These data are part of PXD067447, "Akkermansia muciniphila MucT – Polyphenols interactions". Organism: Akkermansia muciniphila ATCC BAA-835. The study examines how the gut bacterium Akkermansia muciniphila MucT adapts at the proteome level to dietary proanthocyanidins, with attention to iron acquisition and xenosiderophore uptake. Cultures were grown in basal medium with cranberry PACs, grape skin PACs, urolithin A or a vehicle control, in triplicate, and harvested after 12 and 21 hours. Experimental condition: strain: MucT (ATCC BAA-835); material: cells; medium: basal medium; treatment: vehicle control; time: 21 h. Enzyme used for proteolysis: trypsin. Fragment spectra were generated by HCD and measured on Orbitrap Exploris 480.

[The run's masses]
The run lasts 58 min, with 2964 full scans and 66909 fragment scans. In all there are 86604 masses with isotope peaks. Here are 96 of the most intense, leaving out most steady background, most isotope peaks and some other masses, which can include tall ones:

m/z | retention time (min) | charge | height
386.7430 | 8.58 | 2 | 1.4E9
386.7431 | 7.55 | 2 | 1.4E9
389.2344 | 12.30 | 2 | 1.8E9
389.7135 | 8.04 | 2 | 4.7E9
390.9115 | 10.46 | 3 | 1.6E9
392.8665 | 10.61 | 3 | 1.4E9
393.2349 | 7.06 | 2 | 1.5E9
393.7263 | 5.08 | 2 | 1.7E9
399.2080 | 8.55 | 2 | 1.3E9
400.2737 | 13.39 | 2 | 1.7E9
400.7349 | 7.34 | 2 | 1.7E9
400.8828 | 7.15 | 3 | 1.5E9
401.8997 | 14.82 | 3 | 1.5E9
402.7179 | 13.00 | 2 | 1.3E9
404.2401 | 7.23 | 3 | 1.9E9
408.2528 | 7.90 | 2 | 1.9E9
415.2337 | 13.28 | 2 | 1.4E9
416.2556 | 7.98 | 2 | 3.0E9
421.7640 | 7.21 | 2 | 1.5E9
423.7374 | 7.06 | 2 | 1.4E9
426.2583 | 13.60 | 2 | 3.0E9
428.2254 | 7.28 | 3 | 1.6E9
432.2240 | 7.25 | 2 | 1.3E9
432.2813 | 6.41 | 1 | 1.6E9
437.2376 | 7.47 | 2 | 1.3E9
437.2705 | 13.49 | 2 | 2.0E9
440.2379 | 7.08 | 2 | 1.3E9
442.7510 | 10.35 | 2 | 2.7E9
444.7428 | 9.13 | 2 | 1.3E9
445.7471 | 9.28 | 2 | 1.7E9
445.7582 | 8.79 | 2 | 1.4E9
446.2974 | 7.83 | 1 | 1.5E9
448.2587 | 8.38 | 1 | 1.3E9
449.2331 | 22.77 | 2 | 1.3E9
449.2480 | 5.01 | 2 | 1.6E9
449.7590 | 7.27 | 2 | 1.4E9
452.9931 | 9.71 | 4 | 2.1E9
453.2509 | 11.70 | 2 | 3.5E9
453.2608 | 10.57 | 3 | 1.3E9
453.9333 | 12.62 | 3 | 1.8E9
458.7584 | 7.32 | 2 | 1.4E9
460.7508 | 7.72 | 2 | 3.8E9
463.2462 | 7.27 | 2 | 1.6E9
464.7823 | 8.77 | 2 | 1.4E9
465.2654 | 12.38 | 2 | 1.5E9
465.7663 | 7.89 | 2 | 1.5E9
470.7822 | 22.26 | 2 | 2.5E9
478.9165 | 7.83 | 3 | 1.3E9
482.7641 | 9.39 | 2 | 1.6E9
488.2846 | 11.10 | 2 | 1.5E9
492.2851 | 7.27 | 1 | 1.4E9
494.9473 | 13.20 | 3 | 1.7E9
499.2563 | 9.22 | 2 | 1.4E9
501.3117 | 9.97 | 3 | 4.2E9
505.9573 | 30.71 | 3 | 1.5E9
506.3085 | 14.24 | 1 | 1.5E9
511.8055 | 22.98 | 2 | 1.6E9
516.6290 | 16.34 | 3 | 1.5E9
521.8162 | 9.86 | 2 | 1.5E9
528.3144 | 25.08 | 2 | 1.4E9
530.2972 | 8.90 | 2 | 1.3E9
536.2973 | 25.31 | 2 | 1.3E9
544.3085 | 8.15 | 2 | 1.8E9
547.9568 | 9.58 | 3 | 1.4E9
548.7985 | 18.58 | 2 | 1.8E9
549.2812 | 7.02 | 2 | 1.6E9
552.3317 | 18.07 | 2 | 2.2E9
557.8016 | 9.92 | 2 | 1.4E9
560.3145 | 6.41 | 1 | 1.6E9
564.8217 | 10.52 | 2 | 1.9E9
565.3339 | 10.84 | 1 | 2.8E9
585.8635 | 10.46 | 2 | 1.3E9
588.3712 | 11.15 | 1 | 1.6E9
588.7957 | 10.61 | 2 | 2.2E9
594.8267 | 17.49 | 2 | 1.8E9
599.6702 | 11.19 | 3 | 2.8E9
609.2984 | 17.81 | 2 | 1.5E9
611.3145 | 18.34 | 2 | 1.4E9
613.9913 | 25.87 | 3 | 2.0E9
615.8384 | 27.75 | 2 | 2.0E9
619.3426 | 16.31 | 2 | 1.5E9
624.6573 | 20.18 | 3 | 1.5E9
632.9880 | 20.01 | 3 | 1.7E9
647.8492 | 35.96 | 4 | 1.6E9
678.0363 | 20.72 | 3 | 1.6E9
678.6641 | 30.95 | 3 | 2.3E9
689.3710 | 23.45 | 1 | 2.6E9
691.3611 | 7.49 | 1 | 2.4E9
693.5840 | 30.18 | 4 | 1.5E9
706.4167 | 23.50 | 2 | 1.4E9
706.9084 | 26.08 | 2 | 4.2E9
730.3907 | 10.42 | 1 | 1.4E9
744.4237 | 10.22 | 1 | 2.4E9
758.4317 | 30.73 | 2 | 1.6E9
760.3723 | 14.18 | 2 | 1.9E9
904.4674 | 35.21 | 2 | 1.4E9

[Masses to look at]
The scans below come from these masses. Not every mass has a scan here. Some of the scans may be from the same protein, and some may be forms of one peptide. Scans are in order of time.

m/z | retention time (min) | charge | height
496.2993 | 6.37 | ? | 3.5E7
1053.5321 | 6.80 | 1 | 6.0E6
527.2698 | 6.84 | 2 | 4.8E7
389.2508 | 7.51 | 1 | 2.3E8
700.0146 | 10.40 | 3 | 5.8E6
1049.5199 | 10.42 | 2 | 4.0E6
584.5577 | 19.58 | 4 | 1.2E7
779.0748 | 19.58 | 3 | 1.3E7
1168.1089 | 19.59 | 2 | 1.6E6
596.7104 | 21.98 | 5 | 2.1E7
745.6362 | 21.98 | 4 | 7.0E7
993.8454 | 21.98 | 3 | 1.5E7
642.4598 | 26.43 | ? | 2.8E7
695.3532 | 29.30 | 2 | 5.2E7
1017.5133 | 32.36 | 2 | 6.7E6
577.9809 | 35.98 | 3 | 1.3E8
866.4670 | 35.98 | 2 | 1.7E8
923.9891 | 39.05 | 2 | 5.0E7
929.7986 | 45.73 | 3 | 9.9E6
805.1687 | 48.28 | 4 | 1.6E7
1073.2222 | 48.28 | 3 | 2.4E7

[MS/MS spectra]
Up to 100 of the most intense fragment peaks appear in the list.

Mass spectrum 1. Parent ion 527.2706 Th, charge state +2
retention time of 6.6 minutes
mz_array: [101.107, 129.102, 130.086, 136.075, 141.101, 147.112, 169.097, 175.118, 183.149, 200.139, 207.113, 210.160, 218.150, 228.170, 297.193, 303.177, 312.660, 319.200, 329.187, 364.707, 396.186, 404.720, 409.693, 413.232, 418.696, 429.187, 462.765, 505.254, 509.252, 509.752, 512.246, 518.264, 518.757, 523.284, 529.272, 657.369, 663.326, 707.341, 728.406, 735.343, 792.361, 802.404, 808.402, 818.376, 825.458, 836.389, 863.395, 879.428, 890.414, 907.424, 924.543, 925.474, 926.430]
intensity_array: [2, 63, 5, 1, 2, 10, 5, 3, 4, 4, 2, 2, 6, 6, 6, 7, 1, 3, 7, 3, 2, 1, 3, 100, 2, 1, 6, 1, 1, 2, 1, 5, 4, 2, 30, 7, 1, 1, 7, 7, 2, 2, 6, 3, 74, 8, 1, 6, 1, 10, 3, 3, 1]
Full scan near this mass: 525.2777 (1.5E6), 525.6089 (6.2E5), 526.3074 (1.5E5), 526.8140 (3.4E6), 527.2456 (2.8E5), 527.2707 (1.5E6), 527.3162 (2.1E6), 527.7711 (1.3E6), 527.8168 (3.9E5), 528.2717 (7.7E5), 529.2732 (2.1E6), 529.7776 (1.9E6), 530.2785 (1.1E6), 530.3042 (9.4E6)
Identified fragments: y1+ = 147.112 | y2+ = 218.150 | y3+ = 319.200 | y6+ = 663.326 | b6+ = 735.343 | b7+ = 836.389 | b7++ = 418.696 | b8+ = 907.424 | y1-H2O+ = 129.102 | y1-NH3+ = 130.086 | y2-H2O+ = 200.139 | y7-NH3+ = 802.404 | b7-H2O+ = 818.376 | b7-H2O++ = 409.693 | a2+ = 207.113 | a6+ = 707.341 | a8+ = 879.428 | prec-H2O++ = 518.264 | prec-NH3++ = 518.757 | Imm-K = 101.107 | Imm-Y = 136.075
Proposed peptide: AYRESQTAK (99%)
Looks chimeric with: KVPAKPEQR (2+, m/z 526.81): y1+ = 175.118 | b2+ = 228.170 | y2+ = 303.177 | y4+ = 529.272 | y5+ = 657.369 | y6+ = 728.406 | y7+ = 825.458

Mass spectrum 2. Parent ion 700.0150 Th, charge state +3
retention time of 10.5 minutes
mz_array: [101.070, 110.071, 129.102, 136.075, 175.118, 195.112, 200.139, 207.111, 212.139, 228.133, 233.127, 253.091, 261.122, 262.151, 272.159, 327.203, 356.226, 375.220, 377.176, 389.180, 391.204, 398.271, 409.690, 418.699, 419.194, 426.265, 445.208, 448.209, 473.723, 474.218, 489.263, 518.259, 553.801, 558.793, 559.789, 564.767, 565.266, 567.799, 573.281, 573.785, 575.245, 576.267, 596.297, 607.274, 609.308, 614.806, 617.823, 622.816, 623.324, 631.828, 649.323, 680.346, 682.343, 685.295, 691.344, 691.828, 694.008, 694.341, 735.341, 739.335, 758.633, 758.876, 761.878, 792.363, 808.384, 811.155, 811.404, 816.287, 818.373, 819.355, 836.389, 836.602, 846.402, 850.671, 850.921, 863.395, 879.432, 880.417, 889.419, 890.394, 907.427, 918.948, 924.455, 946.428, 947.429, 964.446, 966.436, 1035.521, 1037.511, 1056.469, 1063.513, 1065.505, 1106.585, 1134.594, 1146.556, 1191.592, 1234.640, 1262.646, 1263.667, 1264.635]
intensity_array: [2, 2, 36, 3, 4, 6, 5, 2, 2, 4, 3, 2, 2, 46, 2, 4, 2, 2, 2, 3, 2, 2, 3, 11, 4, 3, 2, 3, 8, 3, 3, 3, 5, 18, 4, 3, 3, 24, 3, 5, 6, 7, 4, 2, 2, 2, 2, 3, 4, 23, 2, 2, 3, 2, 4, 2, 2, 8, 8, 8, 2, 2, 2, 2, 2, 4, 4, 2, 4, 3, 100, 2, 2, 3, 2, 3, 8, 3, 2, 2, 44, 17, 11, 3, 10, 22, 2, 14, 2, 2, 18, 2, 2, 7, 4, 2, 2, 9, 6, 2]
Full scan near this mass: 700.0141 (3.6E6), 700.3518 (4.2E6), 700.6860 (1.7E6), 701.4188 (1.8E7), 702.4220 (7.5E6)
Against scan 1, this peptide measures about 1044.50 Da heavier. Shared peaks include that scan's b6+, b7+, b7++ and b8+. Shifted by that mass: that scan's y1+ to 1191.592 (y10+ here).
Identified fragments: y1+ = 175.118 | y2+ = 262.151 | y3+ = 377.176 | y4+ = 448.209 | y5+ = 576.267 | y6+ = 739.335 | y8+ = 964.446 | y9+ = 1063.513 | y10+ = 1191.592 | y12++ = 682.343 | b3+ = 391.204 | b5+ = 607.274 | b6+ = 735.341 | b7+ = 836.389 | b7++ = 418.699 | b8+ = 907.427 | b9+ = 1035.521 | b9++ = 518.259 | b10+ = 1134.594 | b10++ = 567.799 | b11+ = 1262.646 | b11++ = 631.828 | b12++ = 680.346 | b13++ = 761.878 | b16++ = 918.948 | y8-H2O+ = 946.428 | y8-NH3+ = 947.429 | y8-H2O++ = 473.723 | y8-NH3++ = 474.218 | b7-H2O+ = 818.373 | b7-NH3+ = 819.355 | b7-H2O++ = 409.690 | b8-H2O+ = 889.419 | b8-NH3+ = 890.394 | b8-H2O++ = 445.208 | b10-H2O++ = 558.793 | b11-H2O++ = 622.816 | b11-NH3++ = 623.324 | a2+ = 207.111 | a8+ = 879.432 | a10+ = 1106.585 | prec-H2O+++ = 694.008 | prec-NH3+++ = 694.341 | internal AK = 200.139 | internal VQ = 228.133 | internal PY-CO = 233.127 | internal PY = 261.122 | internal KVQ = 356.226 | internal QPY = 389.180 | internal PYQAD = 575.245 | Imm-Q = 101.070 | Imm-Y = 136.075
Proposed peptide: AYRESQTAKVQPYQADSR (99%)

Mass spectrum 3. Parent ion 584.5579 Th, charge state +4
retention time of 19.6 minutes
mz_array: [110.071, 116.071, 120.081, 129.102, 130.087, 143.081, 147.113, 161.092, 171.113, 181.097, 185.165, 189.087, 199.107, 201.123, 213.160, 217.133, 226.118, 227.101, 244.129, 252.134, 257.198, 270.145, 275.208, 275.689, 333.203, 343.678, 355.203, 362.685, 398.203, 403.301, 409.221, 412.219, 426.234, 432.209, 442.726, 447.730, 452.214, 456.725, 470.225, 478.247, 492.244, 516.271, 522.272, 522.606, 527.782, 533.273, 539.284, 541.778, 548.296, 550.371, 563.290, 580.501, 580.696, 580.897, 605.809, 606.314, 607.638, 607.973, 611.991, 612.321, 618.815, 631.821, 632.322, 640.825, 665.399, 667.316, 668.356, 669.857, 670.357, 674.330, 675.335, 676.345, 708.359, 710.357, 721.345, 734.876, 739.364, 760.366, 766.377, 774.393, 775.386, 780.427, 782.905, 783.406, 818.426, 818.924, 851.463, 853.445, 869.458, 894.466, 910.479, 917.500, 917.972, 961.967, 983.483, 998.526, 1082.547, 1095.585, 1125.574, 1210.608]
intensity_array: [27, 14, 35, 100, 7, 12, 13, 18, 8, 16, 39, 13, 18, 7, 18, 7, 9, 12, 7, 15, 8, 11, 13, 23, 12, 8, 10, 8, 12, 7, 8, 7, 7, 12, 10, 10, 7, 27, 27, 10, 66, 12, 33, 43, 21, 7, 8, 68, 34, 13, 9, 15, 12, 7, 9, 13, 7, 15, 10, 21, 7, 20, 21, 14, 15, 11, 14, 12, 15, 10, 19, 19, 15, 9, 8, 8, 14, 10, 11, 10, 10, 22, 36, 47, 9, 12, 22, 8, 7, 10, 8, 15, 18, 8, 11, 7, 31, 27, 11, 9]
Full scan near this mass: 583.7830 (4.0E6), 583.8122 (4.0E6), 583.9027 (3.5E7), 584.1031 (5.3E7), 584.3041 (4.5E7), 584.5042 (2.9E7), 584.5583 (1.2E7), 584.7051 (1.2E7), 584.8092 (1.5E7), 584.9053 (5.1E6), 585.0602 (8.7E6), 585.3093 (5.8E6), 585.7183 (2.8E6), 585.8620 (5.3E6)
Identified fragments: y3+ = 409.221 | y5+ = 668.356 | y7+ = 910.479 | y10+ = 1125.574 | y10++ = 563.290 | y17++ = 961.967 | y18+++ = 675.335 | y19+++ = 708.359 | b2+ = 213.160 | a2+ = 185.165
Proposed peptide: VIVTSNKENPQGSAEIMKAYR (90%)

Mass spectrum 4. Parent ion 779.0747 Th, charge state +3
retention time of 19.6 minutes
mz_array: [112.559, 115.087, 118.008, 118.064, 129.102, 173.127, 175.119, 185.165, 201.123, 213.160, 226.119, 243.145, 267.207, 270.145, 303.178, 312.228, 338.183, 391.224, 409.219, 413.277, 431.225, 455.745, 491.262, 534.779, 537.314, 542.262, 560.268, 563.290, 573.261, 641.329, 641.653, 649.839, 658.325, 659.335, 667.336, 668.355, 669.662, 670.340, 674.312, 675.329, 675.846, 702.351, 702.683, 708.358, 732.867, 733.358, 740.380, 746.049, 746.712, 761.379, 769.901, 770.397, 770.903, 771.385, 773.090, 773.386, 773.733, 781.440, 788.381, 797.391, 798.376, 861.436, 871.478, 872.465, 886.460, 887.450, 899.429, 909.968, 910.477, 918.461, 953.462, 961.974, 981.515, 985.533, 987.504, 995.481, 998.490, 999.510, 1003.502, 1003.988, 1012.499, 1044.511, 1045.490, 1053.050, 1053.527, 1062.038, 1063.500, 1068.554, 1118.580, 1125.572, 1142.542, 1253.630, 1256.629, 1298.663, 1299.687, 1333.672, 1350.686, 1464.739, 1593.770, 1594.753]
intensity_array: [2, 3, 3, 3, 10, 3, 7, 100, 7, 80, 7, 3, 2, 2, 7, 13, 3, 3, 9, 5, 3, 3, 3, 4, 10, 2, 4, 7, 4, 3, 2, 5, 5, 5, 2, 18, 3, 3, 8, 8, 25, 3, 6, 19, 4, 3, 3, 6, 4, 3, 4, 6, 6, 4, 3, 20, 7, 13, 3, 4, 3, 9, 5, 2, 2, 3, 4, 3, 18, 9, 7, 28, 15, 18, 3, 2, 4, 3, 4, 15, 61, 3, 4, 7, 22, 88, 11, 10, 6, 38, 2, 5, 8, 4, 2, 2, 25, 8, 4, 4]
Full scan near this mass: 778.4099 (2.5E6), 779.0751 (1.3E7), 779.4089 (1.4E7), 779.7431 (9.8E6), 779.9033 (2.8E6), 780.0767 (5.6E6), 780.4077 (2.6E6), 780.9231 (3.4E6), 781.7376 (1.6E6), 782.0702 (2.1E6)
The same neutral mass as scan 3, at another charge and at about the same time. Shared peaks include scan 3's b2+, y3+, y5+, y7+, y10+, y10++, y17++ and y19+++.
Identified fragments: y1+ = 175.119 | y2+ = 338.183 | y3+ = 409.219 | y4+ = 537.314 | y5+ = 668.355 | y6+ = 781.440 | y6++ = 391.224 | y7+ = 910.477 | y7++ = 455.745 | y8+ = 981.515 | y8++ = 491.262 | y9+ = 1068.554 | y9++ = 534.779 | y10+ = 1125.572 | y10++ = 563.290 | y11+ = 1253.630 | y12+ = 1350.686 | y12++ = 675.846 | y13+ = 1464.739 | y13++ = 732.867 | y14+ = 1593.770 | y14++ = 797.391 | y15++ = 861.436 | y16++ = 918.461 | y17++ = 961.974 | y18++ = 1012.499 | y19++ = 1062.038 | y19+++ = 708.358 | y20++ = 1118.580 | y20+++ = 746.049 | b2+ = 213.160 | b3+ = 312.228 | b4+ = 413.277 | b9+ = 985.533 | y12-NH3++ = 667.336 | y14-H2O++ = 788.381 | y17-NH3++ = 953.462 | y18-H2O++ = 1003.502 | y18-NH3++ = 1003.988 | y19-NH3++ = 1053.527 | a2+ = 185.165 | internal VT-CO = 173.127 | internal VT = 201.123 | internal PQ = 226.119 | internal NK = 243.145 | internal TSNK = 431.225
Proposed peptide: VIVTSNKENPQGSAEIMKAYR (99%)

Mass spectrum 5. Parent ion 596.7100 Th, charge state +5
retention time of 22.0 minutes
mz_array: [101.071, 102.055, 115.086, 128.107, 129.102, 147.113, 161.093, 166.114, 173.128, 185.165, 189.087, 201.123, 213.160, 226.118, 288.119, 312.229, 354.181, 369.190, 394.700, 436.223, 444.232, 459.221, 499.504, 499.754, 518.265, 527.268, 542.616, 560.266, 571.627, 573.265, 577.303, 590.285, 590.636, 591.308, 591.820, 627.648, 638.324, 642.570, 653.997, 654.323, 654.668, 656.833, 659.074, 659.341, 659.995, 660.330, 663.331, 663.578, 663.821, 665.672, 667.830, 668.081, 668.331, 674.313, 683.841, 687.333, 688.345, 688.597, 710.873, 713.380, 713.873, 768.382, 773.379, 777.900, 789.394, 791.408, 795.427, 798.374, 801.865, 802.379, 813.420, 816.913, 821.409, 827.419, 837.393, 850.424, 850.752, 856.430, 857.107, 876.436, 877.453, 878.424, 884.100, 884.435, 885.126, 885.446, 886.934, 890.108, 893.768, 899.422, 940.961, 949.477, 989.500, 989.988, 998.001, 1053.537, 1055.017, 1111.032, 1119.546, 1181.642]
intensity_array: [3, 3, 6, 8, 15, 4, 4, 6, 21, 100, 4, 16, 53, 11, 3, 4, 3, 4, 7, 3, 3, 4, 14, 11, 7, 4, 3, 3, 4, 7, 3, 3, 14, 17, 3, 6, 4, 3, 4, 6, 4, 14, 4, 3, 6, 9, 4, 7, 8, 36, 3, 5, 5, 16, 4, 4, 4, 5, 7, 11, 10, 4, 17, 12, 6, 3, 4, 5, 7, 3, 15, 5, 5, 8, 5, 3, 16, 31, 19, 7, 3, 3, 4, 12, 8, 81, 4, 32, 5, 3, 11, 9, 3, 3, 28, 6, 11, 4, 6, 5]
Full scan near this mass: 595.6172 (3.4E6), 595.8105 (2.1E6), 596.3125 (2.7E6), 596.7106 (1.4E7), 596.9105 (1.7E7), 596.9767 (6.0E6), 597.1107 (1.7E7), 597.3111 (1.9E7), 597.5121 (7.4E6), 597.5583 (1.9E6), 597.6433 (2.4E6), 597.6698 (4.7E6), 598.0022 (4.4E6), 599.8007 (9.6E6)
Relative to scan 3, this peptide measures about 644.31 Da heavier. The peaks in common include that scan's b2+. Moved by the same mass, divided by the ion's charge: that scan's y3+ to 1053.537 (y9+ here), y10++ to 885.446 (y16++ here), y18+++ to 890.108 (y24+++ here).
Identified fragments: y1+ = 147.113 | y6+ = 663.331 | y9+ = 1053.537 | y9++ = 527.268 | y10+ = 1181.642 | y10++ = 591.308 | y11++ = 656.833 | y14++ = 813.420 | y14+++ = 542.616 | y15+++ = 571.627 | y16++ = 885.446 | y16+++ = 590.636 | y17++ = 949.477 | y18++ = 998.001 | y18+++ = 665.672 | y19++ = 1055.017 | y20++ = 1119.546 | y21+++ = 789.394 | y22+++ = 827.419 | y23+++ = 856.430 | y24+++ = 890.108 | b2+ = 213.160 | b3+ = 312.229 | b14++ = 713.380 | b15++ = 777.900 | y1-H2O+ = 129.102 | y2-NH3+ = 201.123 | y9-H2O++ = 518.265 | y16-H2O++ = 876.436 | y17-NH3++ = 940.961 | y18-NH3++ = 989.500 | y20-NH3++ = 1111.032 | a2+ = 185.165 | internal TS-CO = 161.093 | internal TS = 189.087 | internal PQ = 226.118 | internal SAE = 288.119 | internal SNKE = 459.221 | Imm-Q = 101.071 | Imm-E = 102.055
Proposed peptide: VIVTSNKENPQGSAEIMKAYRESQTAK (99%)

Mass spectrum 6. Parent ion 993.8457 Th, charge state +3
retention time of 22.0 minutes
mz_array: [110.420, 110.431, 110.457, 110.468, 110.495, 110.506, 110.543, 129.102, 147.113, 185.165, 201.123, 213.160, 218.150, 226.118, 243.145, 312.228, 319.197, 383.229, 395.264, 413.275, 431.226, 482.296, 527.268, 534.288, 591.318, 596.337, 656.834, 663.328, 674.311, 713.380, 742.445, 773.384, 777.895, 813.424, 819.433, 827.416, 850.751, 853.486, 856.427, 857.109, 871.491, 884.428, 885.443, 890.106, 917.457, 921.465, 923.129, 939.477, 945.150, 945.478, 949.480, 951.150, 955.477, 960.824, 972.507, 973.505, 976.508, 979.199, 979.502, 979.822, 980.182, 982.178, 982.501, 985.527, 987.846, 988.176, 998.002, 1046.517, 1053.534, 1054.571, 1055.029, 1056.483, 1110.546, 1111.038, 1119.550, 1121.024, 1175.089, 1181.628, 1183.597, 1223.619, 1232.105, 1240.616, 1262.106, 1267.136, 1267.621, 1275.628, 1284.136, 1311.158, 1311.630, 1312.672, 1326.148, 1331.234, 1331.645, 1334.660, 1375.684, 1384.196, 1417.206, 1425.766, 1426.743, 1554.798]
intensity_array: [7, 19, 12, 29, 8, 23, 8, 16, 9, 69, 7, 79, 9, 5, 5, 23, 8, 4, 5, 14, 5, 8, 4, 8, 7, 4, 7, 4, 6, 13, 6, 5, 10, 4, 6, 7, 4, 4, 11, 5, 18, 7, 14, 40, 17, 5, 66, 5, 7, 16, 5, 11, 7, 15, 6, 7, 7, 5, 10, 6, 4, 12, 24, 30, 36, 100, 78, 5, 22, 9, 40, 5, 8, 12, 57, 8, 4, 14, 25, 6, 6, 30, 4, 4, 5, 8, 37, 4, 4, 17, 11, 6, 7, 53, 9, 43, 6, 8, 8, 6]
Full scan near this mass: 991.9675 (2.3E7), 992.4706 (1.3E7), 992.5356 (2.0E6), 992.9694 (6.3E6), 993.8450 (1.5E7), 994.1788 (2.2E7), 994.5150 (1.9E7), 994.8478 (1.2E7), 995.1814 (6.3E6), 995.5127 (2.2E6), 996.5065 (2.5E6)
The same neutral mass as scan 5, at another charge and at about the same time. Recurring here: that scan's y11++, y14++, y16++, y17++, y18++, y19++, y20++ and y24+++.
Identified fragments: y1+ = 147.113 | y2+ = 218.150 | y3+ = 319.197 | y5+ = 534.288 | y6+ = 663.328 | y7+ = 819.433 | y8+ = 982.501 | y9+ = 1053.534 | y9++ = 527.268 | y10+ = 1181.628 | y10++ = 591.318 | y11+ = 1312.672 | y11++ = 656.834 | y12+ = 1425.766 | y14++ = 813.424 | y16++ = 885.443 | y17++ = 949.480 | y18++ = 998.002 | y19++ = 1055.029 | y20++ = 1119.550 | y21++ = 1183.597 | y22++ = 1240.616 | y23++ = 1284.136 | y24++ = 1334.660 | y24+++ = 890.106 | y25++ = 1384.196 | y25+++ = 923.129 | y26+++ = 960.824 | b2+ = 213.160 | b3+ = 312.228 | b4+ = 413.275 | b7+ = 742.445 | b8+ = 871.491 | b9+ = 985.527 | b14++ = 713.380 | b15+ = 1554.798 | b15++ = 777.895 | b22++ = 1223.619 | b23++ = 1267.136 | b26++ = 1417.206 | y1-H2O+ = 129.102 | y2-NH3+ = 201.123 | y19-NH3++ = 1046.517 | y20-H2O++ = 1110.546 | y20-NH3++ = 1111.038 | y21-NH3++ = 1175.089 | y22-NH3++ = 1232.105 | y23-NH3++ = 1275.628 | y24-NH3++ = 1326.148 | y25-NH3++ = 1375.684 | b4-H2O+ = 395.264 | b5-H2O+ = 482.296 | b6-H2O+ = 596.337 | b8-H2O+ = 853.486 | b18-NH3++ = 955.477 | a2+ = 185.165 | prec-H2O+++ = 987.846 | prec-NH3+++ = 988.176 | internal PQ = 226.118 | internal NK = 243.145 | internal TSNK = 431.226
Proposed peptide: VIVTSNKENPQGSAEIMKAYRESQTAK (99%)

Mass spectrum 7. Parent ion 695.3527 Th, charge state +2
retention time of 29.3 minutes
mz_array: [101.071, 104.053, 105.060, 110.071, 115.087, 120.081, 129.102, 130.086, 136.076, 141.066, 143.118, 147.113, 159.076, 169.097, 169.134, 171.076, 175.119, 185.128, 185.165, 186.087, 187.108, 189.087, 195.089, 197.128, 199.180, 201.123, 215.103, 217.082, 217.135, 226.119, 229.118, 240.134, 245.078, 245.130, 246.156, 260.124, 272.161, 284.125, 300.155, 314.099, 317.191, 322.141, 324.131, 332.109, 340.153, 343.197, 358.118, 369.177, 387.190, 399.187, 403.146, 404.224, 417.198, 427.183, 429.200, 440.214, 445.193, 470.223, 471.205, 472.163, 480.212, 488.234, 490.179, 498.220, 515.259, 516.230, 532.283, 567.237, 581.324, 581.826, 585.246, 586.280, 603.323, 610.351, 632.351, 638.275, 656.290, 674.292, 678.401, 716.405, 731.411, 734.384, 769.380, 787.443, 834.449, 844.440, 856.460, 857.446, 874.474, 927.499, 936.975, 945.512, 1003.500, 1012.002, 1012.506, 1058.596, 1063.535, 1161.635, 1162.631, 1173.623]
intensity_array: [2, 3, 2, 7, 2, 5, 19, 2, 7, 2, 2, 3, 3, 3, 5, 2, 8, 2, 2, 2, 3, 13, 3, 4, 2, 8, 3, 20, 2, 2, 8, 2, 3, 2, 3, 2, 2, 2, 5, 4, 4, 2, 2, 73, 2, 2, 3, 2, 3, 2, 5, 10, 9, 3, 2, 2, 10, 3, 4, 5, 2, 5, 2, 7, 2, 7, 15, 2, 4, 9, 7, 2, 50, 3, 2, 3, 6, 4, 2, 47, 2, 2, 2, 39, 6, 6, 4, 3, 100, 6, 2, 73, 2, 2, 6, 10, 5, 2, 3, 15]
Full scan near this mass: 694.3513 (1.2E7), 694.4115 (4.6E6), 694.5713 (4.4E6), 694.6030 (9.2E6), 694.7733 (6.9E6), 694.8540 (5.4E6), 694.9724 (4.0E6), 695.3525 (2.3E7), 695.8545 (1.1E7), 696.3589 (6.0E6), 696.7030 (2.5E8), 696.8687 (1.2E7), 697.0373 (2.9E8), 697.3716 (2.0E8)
Identified fragments: y1+ = 175.119 | y2+ = 246.156 | y3+ = 317.191 | y4+ = 404.224 | y5+ = 532.283 | y6+ = 603.323 | y7+ = 716.405 | y8+ = 787.443 | y9+ = 874.474 | y10+ = 945.512 | y11+ = 1058.596 | y12+ = 1173.623 | b2+ = 217.082 | b3+ = 332.109 | b4+ = 445.193 | b5+ = 516.230 | b7+ = 674.292 | y5-NH3+ = 515.259 | y9-H2O+ = 856.460 | y9-NH3+ = 857.446 | y10-H2O+ = 927.499 | b3-H2O+ = 314.099 | b4-H2O+ = 427.183 | b5-H2O+ = 498.220 | b6-H2O+ = 585.246 | b7-H2O+ = 656.290 | b8-H2O+ = 769.380 | a2+ = 189.087 | a4+ = 417.198 | a5+ = 488.234 | internal AS-H2O = 141.066 | internal AS = 159.076 | internal LA = 185.128 | internal DL-CO = 201.123 | internal DL = 229.118 | internal ED = 245.078 | internal LAS = 272.161 | internal DLA = 300.155 | internal LASA = 343.197 | internal DLAS = 387.190 | internal EDLA = 429.200 | Imm-Q = 101.071
Proposed peptide: SEDLASAIAQSAAR (99%)

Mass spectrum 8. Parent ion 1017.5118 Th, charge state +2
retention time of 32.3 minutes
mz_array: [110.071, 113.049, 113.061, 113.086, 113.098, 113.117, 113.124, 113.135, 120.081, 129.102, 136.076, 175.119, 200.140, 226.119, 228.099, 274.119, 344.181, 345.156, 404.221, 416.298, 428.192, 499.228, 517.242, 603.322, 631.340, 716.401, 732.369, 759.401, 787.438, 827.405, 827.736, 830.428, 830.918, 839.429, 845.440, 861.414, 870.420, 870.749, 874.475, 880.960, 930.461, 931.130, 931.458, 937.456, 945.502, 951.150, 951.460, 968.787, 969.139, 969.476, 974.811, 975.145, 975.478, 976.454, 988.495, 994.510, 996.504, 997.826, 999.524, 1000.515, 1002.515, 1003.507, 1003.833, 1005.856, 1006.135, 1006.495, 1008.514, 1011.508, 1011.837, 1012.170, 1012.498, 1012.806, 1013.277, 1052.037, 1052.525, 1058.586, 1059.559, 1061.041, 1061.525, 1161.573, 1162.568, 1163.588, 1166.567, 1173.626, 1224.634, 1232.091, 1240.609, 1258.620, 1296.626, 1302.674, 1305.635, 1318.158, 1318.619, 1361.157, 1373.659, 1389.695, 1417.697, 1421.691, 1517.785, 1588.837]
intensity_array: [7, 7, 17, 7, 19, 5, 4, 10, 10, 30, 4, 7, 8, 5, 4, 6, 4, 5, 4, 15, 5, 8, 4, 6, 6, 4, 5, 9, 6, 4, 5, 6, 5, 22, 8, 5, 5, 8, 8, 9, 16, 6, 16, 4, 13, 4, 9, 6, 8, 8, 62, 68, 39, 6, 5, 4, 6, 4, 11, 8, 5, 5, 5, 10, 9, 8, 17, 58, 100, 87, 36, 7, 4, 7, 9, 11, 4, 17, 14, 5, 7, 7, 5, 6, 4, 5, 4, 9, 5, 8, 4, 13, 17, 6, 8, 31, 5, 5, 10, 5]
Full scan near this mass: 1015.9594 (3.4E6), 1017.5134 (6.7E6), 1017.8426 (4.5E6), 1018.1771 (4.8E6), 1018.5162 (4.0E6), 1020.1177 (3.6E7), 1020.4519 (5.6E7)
Compared with scan 7, this peptide measures about 644.32 Da heavier. Shared peaks include that scan's y4+, y6+, y7+, y8+, y9+, y10+, y11+ and y12+. Moved by the same mass: scan 7's b2+ to 861.414 (b8+ here), b7+ to 1318.619 (b13+ here).
Identified fragments: y1+ = 175.119 | y4+ = 404.221 | y6+ = 603.322 | y7+ = 716.401 | y8+ = 787.438 | y9+ = 874.475 | y10+ = 945.502 | y11+ = 1058.586 | y12+ = 1173.626 | y13+ = 1302.674 | y14+ = 1389.695 | y15+ = 1517.785 | y15++ = 759.401 | y16+ = 1588.837 | y17++ = 845.440 | y18++ = 880.960 | b2+ = 274.119 | b3+ = 345.156 | b5+ = 517.242 | b7+ = 732.369 | b8+ = 861.414 | b9+ = 976.454 | b13+ = 1318.619 | b19++ = 930.461 | b4-H2O+ = 428.192 | b5-H2O+ = 499.228 | prec-H2O++ = 1008.514
Proposed peptide: SWATAKSEDLASAIAQSAAR (90%)

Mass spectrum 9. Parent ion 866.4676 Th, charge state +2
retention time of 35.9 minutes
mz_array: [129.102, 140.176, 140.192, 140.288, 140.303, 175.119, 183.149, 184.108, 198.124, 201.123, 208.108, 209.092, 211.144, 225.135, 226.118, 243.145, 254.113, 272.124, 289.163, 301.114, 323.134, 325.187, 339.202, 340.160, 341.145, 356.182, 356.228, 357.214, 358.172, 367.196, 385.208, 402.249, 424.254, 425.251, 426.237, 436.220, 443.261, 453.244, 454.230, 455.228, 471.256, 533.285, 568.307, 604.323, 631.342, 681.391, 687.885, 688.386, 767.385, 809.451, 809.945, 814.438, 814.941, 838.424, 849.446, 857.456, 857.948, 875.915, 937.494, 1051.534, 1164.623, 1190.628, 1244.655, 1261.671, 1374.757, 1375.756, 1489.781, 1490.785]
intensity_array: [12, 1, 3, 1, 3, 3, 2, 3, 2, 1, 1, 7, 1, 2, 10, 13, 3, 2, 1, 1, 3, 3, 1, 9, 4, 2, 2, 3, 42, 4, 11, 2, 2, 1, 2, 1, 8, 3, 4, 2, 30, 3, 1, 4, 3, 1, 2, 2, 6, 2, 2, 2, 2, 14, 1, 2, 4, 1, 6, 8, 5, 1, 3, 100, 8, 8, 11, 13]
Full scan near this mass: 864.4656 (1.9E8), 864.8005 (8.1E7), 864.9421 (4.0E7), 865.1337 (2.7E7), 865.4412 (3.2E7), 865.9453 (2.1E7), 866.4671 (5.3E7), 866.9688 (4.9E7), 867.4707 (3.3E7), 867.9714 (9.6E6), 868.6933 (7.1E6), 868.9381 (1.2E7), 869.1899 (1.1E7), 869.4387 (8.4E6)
Identified fragments: y1+ = 175.119 | y2+ = 289.163 | y3+ = 402.249 | y4+ = 533.285 | y5+ = 604.323 | y6+ = 767.385 | y7+ = 838.424 | y8+ = 937.494 | y9+ = 1051.534 | y10+ = 1164.623 | y11+ = 1261.671 | y11++ = 631.342 | y12+ = 1374.757 | y12++ = 687.885 | y13+ = 1489.781 | y14++ = 809.451 | b2+ = 243.145 | b3+ = 358.172 | b4+ = 471.256 | b5+ = 568.307 | b6+ = 681.391 | y11-NH3+ = 1244.655 | b2-H2O+ = 225.135 | b2-NH3+ = 226.118 | b3-H2O+ = 340.160 | b3-NH3+ = 341.145 | b4-H2O+ = 453.244 | b4-NH3+ = 454.230 | a4+ = 443.261 | prec-H2O++ = 857.456 | prec-NH3++ = 857.948 | internal IP-CO = 183.149 | internal IP = 211.144 | internal PLN = 325.187 | internal KDI = 357.214 | internal PLNV = 424.254 | y12++ isotope = 688.386 | y14++ isotope = 809.945 | y12+ isotope = 1375.756 | y13+ isotope = 1490.785
Proposed peptide: NKDIPLNVAYAMLNR (99%)

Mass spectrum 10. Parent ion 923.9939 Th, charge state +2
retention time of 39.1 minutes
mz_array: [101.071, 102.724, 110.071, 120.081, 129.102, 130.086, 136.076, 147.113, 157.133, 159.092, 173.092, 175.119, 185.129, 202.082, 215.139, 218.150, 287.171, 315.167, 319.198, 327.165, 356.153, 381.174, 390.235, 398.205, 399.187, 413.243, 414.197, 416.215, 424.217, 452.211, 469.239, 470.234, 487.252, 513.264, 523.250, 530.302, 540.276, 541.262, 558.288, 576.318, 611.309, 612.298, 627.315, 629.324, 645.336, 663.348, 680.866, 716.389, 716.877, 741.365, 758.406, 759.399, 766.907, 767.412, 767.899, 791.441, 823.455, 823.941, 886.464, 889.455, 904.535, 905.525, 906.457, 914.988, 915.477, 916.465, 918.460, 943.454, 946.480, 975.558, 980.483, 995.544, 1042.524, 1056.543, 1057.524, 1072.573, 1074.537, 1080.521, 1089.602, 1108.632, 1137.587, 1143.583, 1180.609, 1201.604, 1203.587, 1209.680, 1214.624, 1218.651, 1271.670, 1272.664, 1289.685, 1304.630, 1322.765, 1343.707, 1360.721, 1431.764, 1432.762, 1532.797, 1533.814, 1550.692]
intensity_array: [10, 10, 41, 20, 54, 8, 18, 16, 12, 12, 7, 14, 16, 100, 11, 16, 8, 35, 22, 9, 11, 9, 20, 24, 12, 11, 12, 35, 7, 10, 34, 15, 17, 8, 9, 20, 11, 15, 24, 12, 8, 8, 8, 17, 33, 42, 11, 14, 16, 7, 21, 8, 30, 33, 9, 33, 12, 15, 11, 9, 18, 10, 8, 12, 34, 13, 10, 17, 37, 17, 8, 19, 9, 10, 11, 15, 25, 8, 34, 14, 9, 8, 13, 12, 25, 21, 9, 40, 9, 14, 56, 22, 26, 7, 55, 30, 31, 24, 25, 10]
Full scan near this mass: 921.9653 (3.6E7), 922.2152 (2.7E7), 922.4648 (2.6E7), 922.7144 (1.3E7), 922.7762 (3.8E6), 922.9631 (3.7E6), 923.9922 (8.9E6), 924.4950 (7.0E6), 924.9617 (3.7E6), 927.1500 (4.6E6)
Identified fragments: y1+ = 147.113 | y2+ = 218.150 | y3+ = 319.198 | y4+ = 390.235 | y5+ = 576.318 | y6+ = 663.348 | y7+ = 791.441 | y8+ = 904.535 | y9+ = 975.558 | y10+ = 1089.602 | y11+ = 1218.651 | y12+ = 1289.685 | y13+ = 1360.721 | y13++ = 680.866 | y14+ = 1431.764 | y14++ = 716.389 | y15+ = 1532.797 | y15++ = 766.907 | y16++ = 823.455 | b2+ = 202.082 | b3+ = 315.167 | b4+ = 416.215 | b5+ = 487.252 | b6+ = 558.288 | b7+ = 629.324 | b10+ = 943.454 | b11+ = 1056.543 | b13+ = 1271.670 | y1-H2O+ = 129.102 | y1-NH3+ = 130.086 | y10-NH3+ = 1072.573 | y12-NH3+ = 1272.664 | y13-NH3+ = 1343.707 | b4-H2O+ = 398.205 | b4-NH3+ = 399.187 | b5-H2O+ = 469.239 | b6-H2O+ = 540.276 | b6-NH3+ = 541.262 | b7-H2O+ = 611.309 | b7-NH3+ = 612.298 | a3+ = 287.171 | prec-H2O++ = 914.988 | prec-NH3++ = 915.477 | internal AI-CO = 157.133 | internal TA = 173.092 | internal AI = 185.129 | internal IT = 215.139 | Imm-W = 159.092 | y15++ isotope = 767.412 | y14+ isotope = 1432.762
Proposed peptide: SNITAAAENAIKSWATAK (90%)

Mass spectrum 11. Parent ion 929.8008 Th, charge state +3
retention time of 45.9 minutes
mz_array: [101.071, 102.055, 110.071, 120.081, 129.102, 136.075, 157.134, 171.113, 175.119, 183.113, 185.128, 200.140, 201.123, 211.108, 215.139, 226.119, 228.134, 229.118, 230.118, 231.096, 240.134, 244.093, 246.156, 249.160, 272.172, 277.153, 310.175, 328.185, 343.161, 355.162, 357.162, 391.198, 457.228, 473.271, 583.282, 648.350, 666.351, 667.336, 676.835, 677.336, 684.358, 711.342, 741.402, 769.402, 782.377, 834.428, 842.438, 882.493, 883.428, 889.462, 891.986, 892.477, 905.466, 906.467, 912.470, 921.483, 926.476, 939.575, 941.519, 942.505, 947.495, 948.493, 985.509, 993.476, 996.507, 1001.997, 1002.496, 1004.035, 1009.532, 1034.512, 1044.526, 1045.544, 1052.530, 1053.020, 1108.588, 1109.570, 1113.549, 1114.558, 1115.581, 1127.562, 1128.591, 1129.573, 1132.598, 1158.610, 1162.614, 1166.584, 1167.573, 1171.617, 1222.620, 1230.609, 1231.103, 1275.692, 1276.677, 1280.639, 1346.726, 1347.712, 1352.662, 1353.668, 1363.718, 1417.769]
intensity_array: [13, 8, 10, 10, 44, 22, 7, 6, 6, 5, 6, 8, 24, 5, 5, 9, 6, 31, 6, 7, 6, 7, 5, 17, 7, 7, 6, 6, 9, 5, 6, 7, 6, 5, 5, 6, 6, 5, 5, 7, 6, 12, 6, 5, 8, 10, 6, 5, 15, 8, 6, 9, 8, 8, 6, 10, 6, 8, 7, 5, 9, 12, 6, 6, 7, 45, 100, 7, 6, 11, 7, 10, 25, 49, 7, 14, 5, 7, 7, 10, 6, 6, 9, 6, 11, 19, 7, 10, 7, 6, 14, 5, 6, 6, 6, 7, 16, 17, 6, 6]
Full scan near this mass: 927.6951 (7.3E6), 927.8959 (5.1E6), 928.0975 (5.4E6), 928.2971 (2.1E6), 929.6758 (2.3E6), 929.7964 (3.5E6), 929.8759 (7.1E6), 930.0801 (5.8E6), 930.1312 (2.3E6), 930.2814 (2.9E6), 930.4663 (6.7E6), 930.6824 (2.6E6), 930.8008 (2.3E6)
Identified fragments: y1+ = 175.119 | y2+ = 272.172 | y6+ = 648.350 | y7+ = 834.428 | y8+ = 905.466 | y9+ = 1034.512 | y10+ = 1162.614 | y11+ = 1275.692 | y12+ = 1346.726 | y13+ = 1417.769 | y18++ = 1001.997 | y19++ = 1052.530 | y22++ = 1230.609 | b2+ = 229.118 | b3+ = 328.185 | b4+ = 457.228 | b6+ = 684.358 | b2-H2O+ = 211.108 | b3-H2O+ = 310.175 | b6-H2O+ = 666.351 | b6-NH3+ = 667.336 | b9-H2O+ = 993.476 | a1+ = 102.055 | a2+ = 201.123 | internal VEN = 343.161 | internal PEQ = 355.162 | Imm-Q = 101.071 | Imm-F = 120.081 | y8+ isotope = 906.467 | y18++ isotope = 1002.496 | y22++ isotope = 1231.103
Proposed peptide: EVVENLTPEQCQAALKEAWTGAFPR (99%)

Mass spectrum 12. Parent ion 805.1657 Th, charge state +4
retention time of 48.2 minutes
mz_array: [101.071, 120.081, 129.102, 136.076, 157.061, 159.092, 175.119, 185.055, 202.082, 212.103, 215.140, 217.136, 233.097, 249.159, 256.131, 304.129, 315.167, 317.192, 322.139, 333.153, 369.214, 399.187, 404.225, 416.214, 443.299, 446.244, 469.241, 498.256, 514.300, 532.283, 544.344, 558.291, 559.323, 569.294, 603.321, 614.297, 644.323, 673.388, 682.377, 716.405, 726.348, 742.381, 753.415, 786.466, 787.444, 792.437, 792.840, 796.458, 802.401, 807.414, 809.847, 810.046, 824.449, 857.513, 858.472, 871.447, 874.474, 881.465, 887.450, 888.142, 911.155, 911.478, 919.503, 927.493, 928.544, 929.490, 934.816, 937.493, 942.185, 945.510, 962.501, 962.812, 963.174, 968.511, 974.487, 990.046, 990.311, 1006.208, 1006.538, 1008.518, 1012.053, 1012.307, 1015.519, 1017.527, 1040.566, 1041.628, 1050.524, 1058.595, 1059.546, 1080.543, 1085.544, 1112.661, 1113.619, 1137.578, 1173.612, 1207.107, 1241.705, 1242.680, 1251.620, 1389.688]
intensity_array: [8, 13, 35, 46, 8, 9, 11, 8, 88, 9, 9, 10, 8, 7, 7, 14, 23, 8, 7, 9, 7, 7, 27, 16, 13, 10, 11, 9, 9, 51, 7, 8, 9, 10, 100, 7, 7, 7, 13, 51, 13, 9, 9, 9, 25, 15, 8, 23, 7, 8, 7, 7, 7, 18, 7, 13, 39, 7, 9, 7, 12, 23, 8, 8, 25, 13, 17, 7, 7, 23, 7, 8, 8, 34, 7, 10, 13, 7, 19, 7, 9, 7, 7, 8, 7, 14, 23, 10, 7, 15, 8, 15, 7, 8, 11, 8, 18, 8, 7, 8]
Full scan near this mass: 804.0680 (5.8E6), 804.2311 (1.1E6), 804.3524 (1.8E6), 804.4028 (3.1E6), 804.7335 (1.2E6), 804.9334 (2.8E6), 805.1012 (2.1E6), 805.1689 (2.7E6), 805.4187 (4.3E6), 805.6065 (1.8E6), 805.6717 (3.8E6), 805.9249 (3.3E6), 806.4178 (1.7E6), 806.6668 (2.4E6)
Against scan 8, the neutral mass is about 1183.62 Da heavier. The peaks in common include that scan's y6+, y7+, y8+, y9+, y10+, y11+, y12+ and y14+.
Identified fragments: y1+ = 175.119 | y3+ = 317.192 | y4+ = 404.225 | y5+ = 532.283 | y6+ = 603.321 | y7+ = 716.405 | y8+ = 787.444 | y9+ = 874.474 | y10+ = 945.510 | y11+ = 1058.595 | y12+ = 1173.612 | y14+ = 1389.688 | y20++ = 1017.527 | y26+++ = 887.450 | y28+++ = 934.816 | y29+++ = 968.511 | y30+++ = 1006.208 | b2+ = 202.082 | b3+ = 315.167 | b4+ = 416.214 | b6+ = 558.291 | b21++ = 1080.543 | b25++ = 1251.620 | y10-H2O+ = 927.493 | y20-H2O++ = 1008.518 | b2-NH3+ = 185.055 | b4-NH3+ = 399.187 | b5-H2O+ = 469.241 | b24-H2O++ = 1207.107 | internal IT = 215.140 | Imm-Q = 101.071 | Imm-W = 159.092 | y30+++ isotope = 1006.538
Proposed peptide: SNITAAAENAIKSWATAKSEDLASAIAQSAAR (99%)

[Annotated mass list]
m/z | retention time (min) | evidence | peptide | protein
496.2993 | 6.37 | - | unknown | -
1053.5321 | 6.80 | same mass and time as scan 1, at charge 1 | AYRESQTAK | Peptidase M16 domain protein (B2UPD6)
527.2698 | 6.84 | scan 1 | AYRESQTAK | Peptidase M16 domain protein (B2UPD6)
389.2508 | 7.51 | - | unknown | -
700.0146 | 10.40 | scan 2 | AYRESQTAKVQPYQADSR | Peptidase M16 domain protein (B2UPD6)
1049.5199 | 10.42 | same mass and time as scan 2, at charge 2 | AYRESQTAKVQPYQADSR | Peptidase M16 domain protein (B2UPD6)
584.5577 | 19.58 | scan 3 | VIVTSNKENPQGSAEIMKAYR | Peptidase M16 domain protein (B2UPD6)
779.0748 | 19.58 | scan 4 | VIVTSNKENPQGSAEIMKAYR | Peptidase M16 domain protein (B2UPD6)
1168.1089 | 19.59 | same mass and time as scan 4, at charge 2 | VIVTSNKENPQGSAEIMKAYR | Peptidase M16 domain protein (B2UPD6)
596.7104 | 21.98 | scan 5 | VIVTSNKENPQGSAEIMKAYRESQTAK | Peptidase M16 domain protein (B2UPD6)
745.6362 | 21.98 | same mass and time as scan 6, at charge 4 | VIVTSNKENPQGSAEIMKAYRESQTAK | Peptidase M16 domain protein (B2UPD6)
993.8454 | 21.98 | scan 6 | VIVTSNKENPQGSAEIMKAYRESQTAK | Peptidase M16 domain protein (B2UPD6)
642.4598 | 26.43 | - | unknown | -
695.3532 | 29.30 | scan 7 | SEDLASAIAQSAAR | Peptidase M16 domain protein (B2UPD6)
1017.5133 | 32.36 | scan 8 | SWATAKSEDLASAIAQSAAR | Peptidase M16 domain protein (B2UPD6)
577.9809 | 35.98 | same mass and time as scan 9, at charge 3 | NKDIPLNVAYAMLNR | Peptidase M16 domain protein (B2UPD6)
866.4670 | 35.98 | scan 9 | NKDIPLNVAYAMLNR | Peptidase M16 domain protein (B2UPD6)
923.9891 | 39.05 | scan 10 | SNITAAAENAIKSWATAK | Peptidase M16 domain protein (B2UPD6)
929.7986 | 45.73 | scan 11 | EVVENLTPEQCQAALKEAWTGAFPR | Peptidase M16 domain protein (B2UPD6)
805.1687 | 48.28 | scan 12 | SNITAAAENAIKSWATAKSEDLASAIAQSAAR | Peptidase M16 domain protein (B2UPD6)
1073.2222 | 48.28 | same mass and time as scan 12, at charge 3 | SNITAAAENAIKSWATAKSEDLASAIAQSAAR | Peptidase M16 domain protein (B2UPD6)

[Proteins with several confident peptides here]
- Scans 1, 2, 3, 4, 5, 6, 7, 8, 9, 10, 11 and 12: 10 peptides of Peptidase M16 domain protein (Amuc_0576, B2UPD6). These scans cover residues 282-296, 366-397 and 413-473 of its 1442 residues.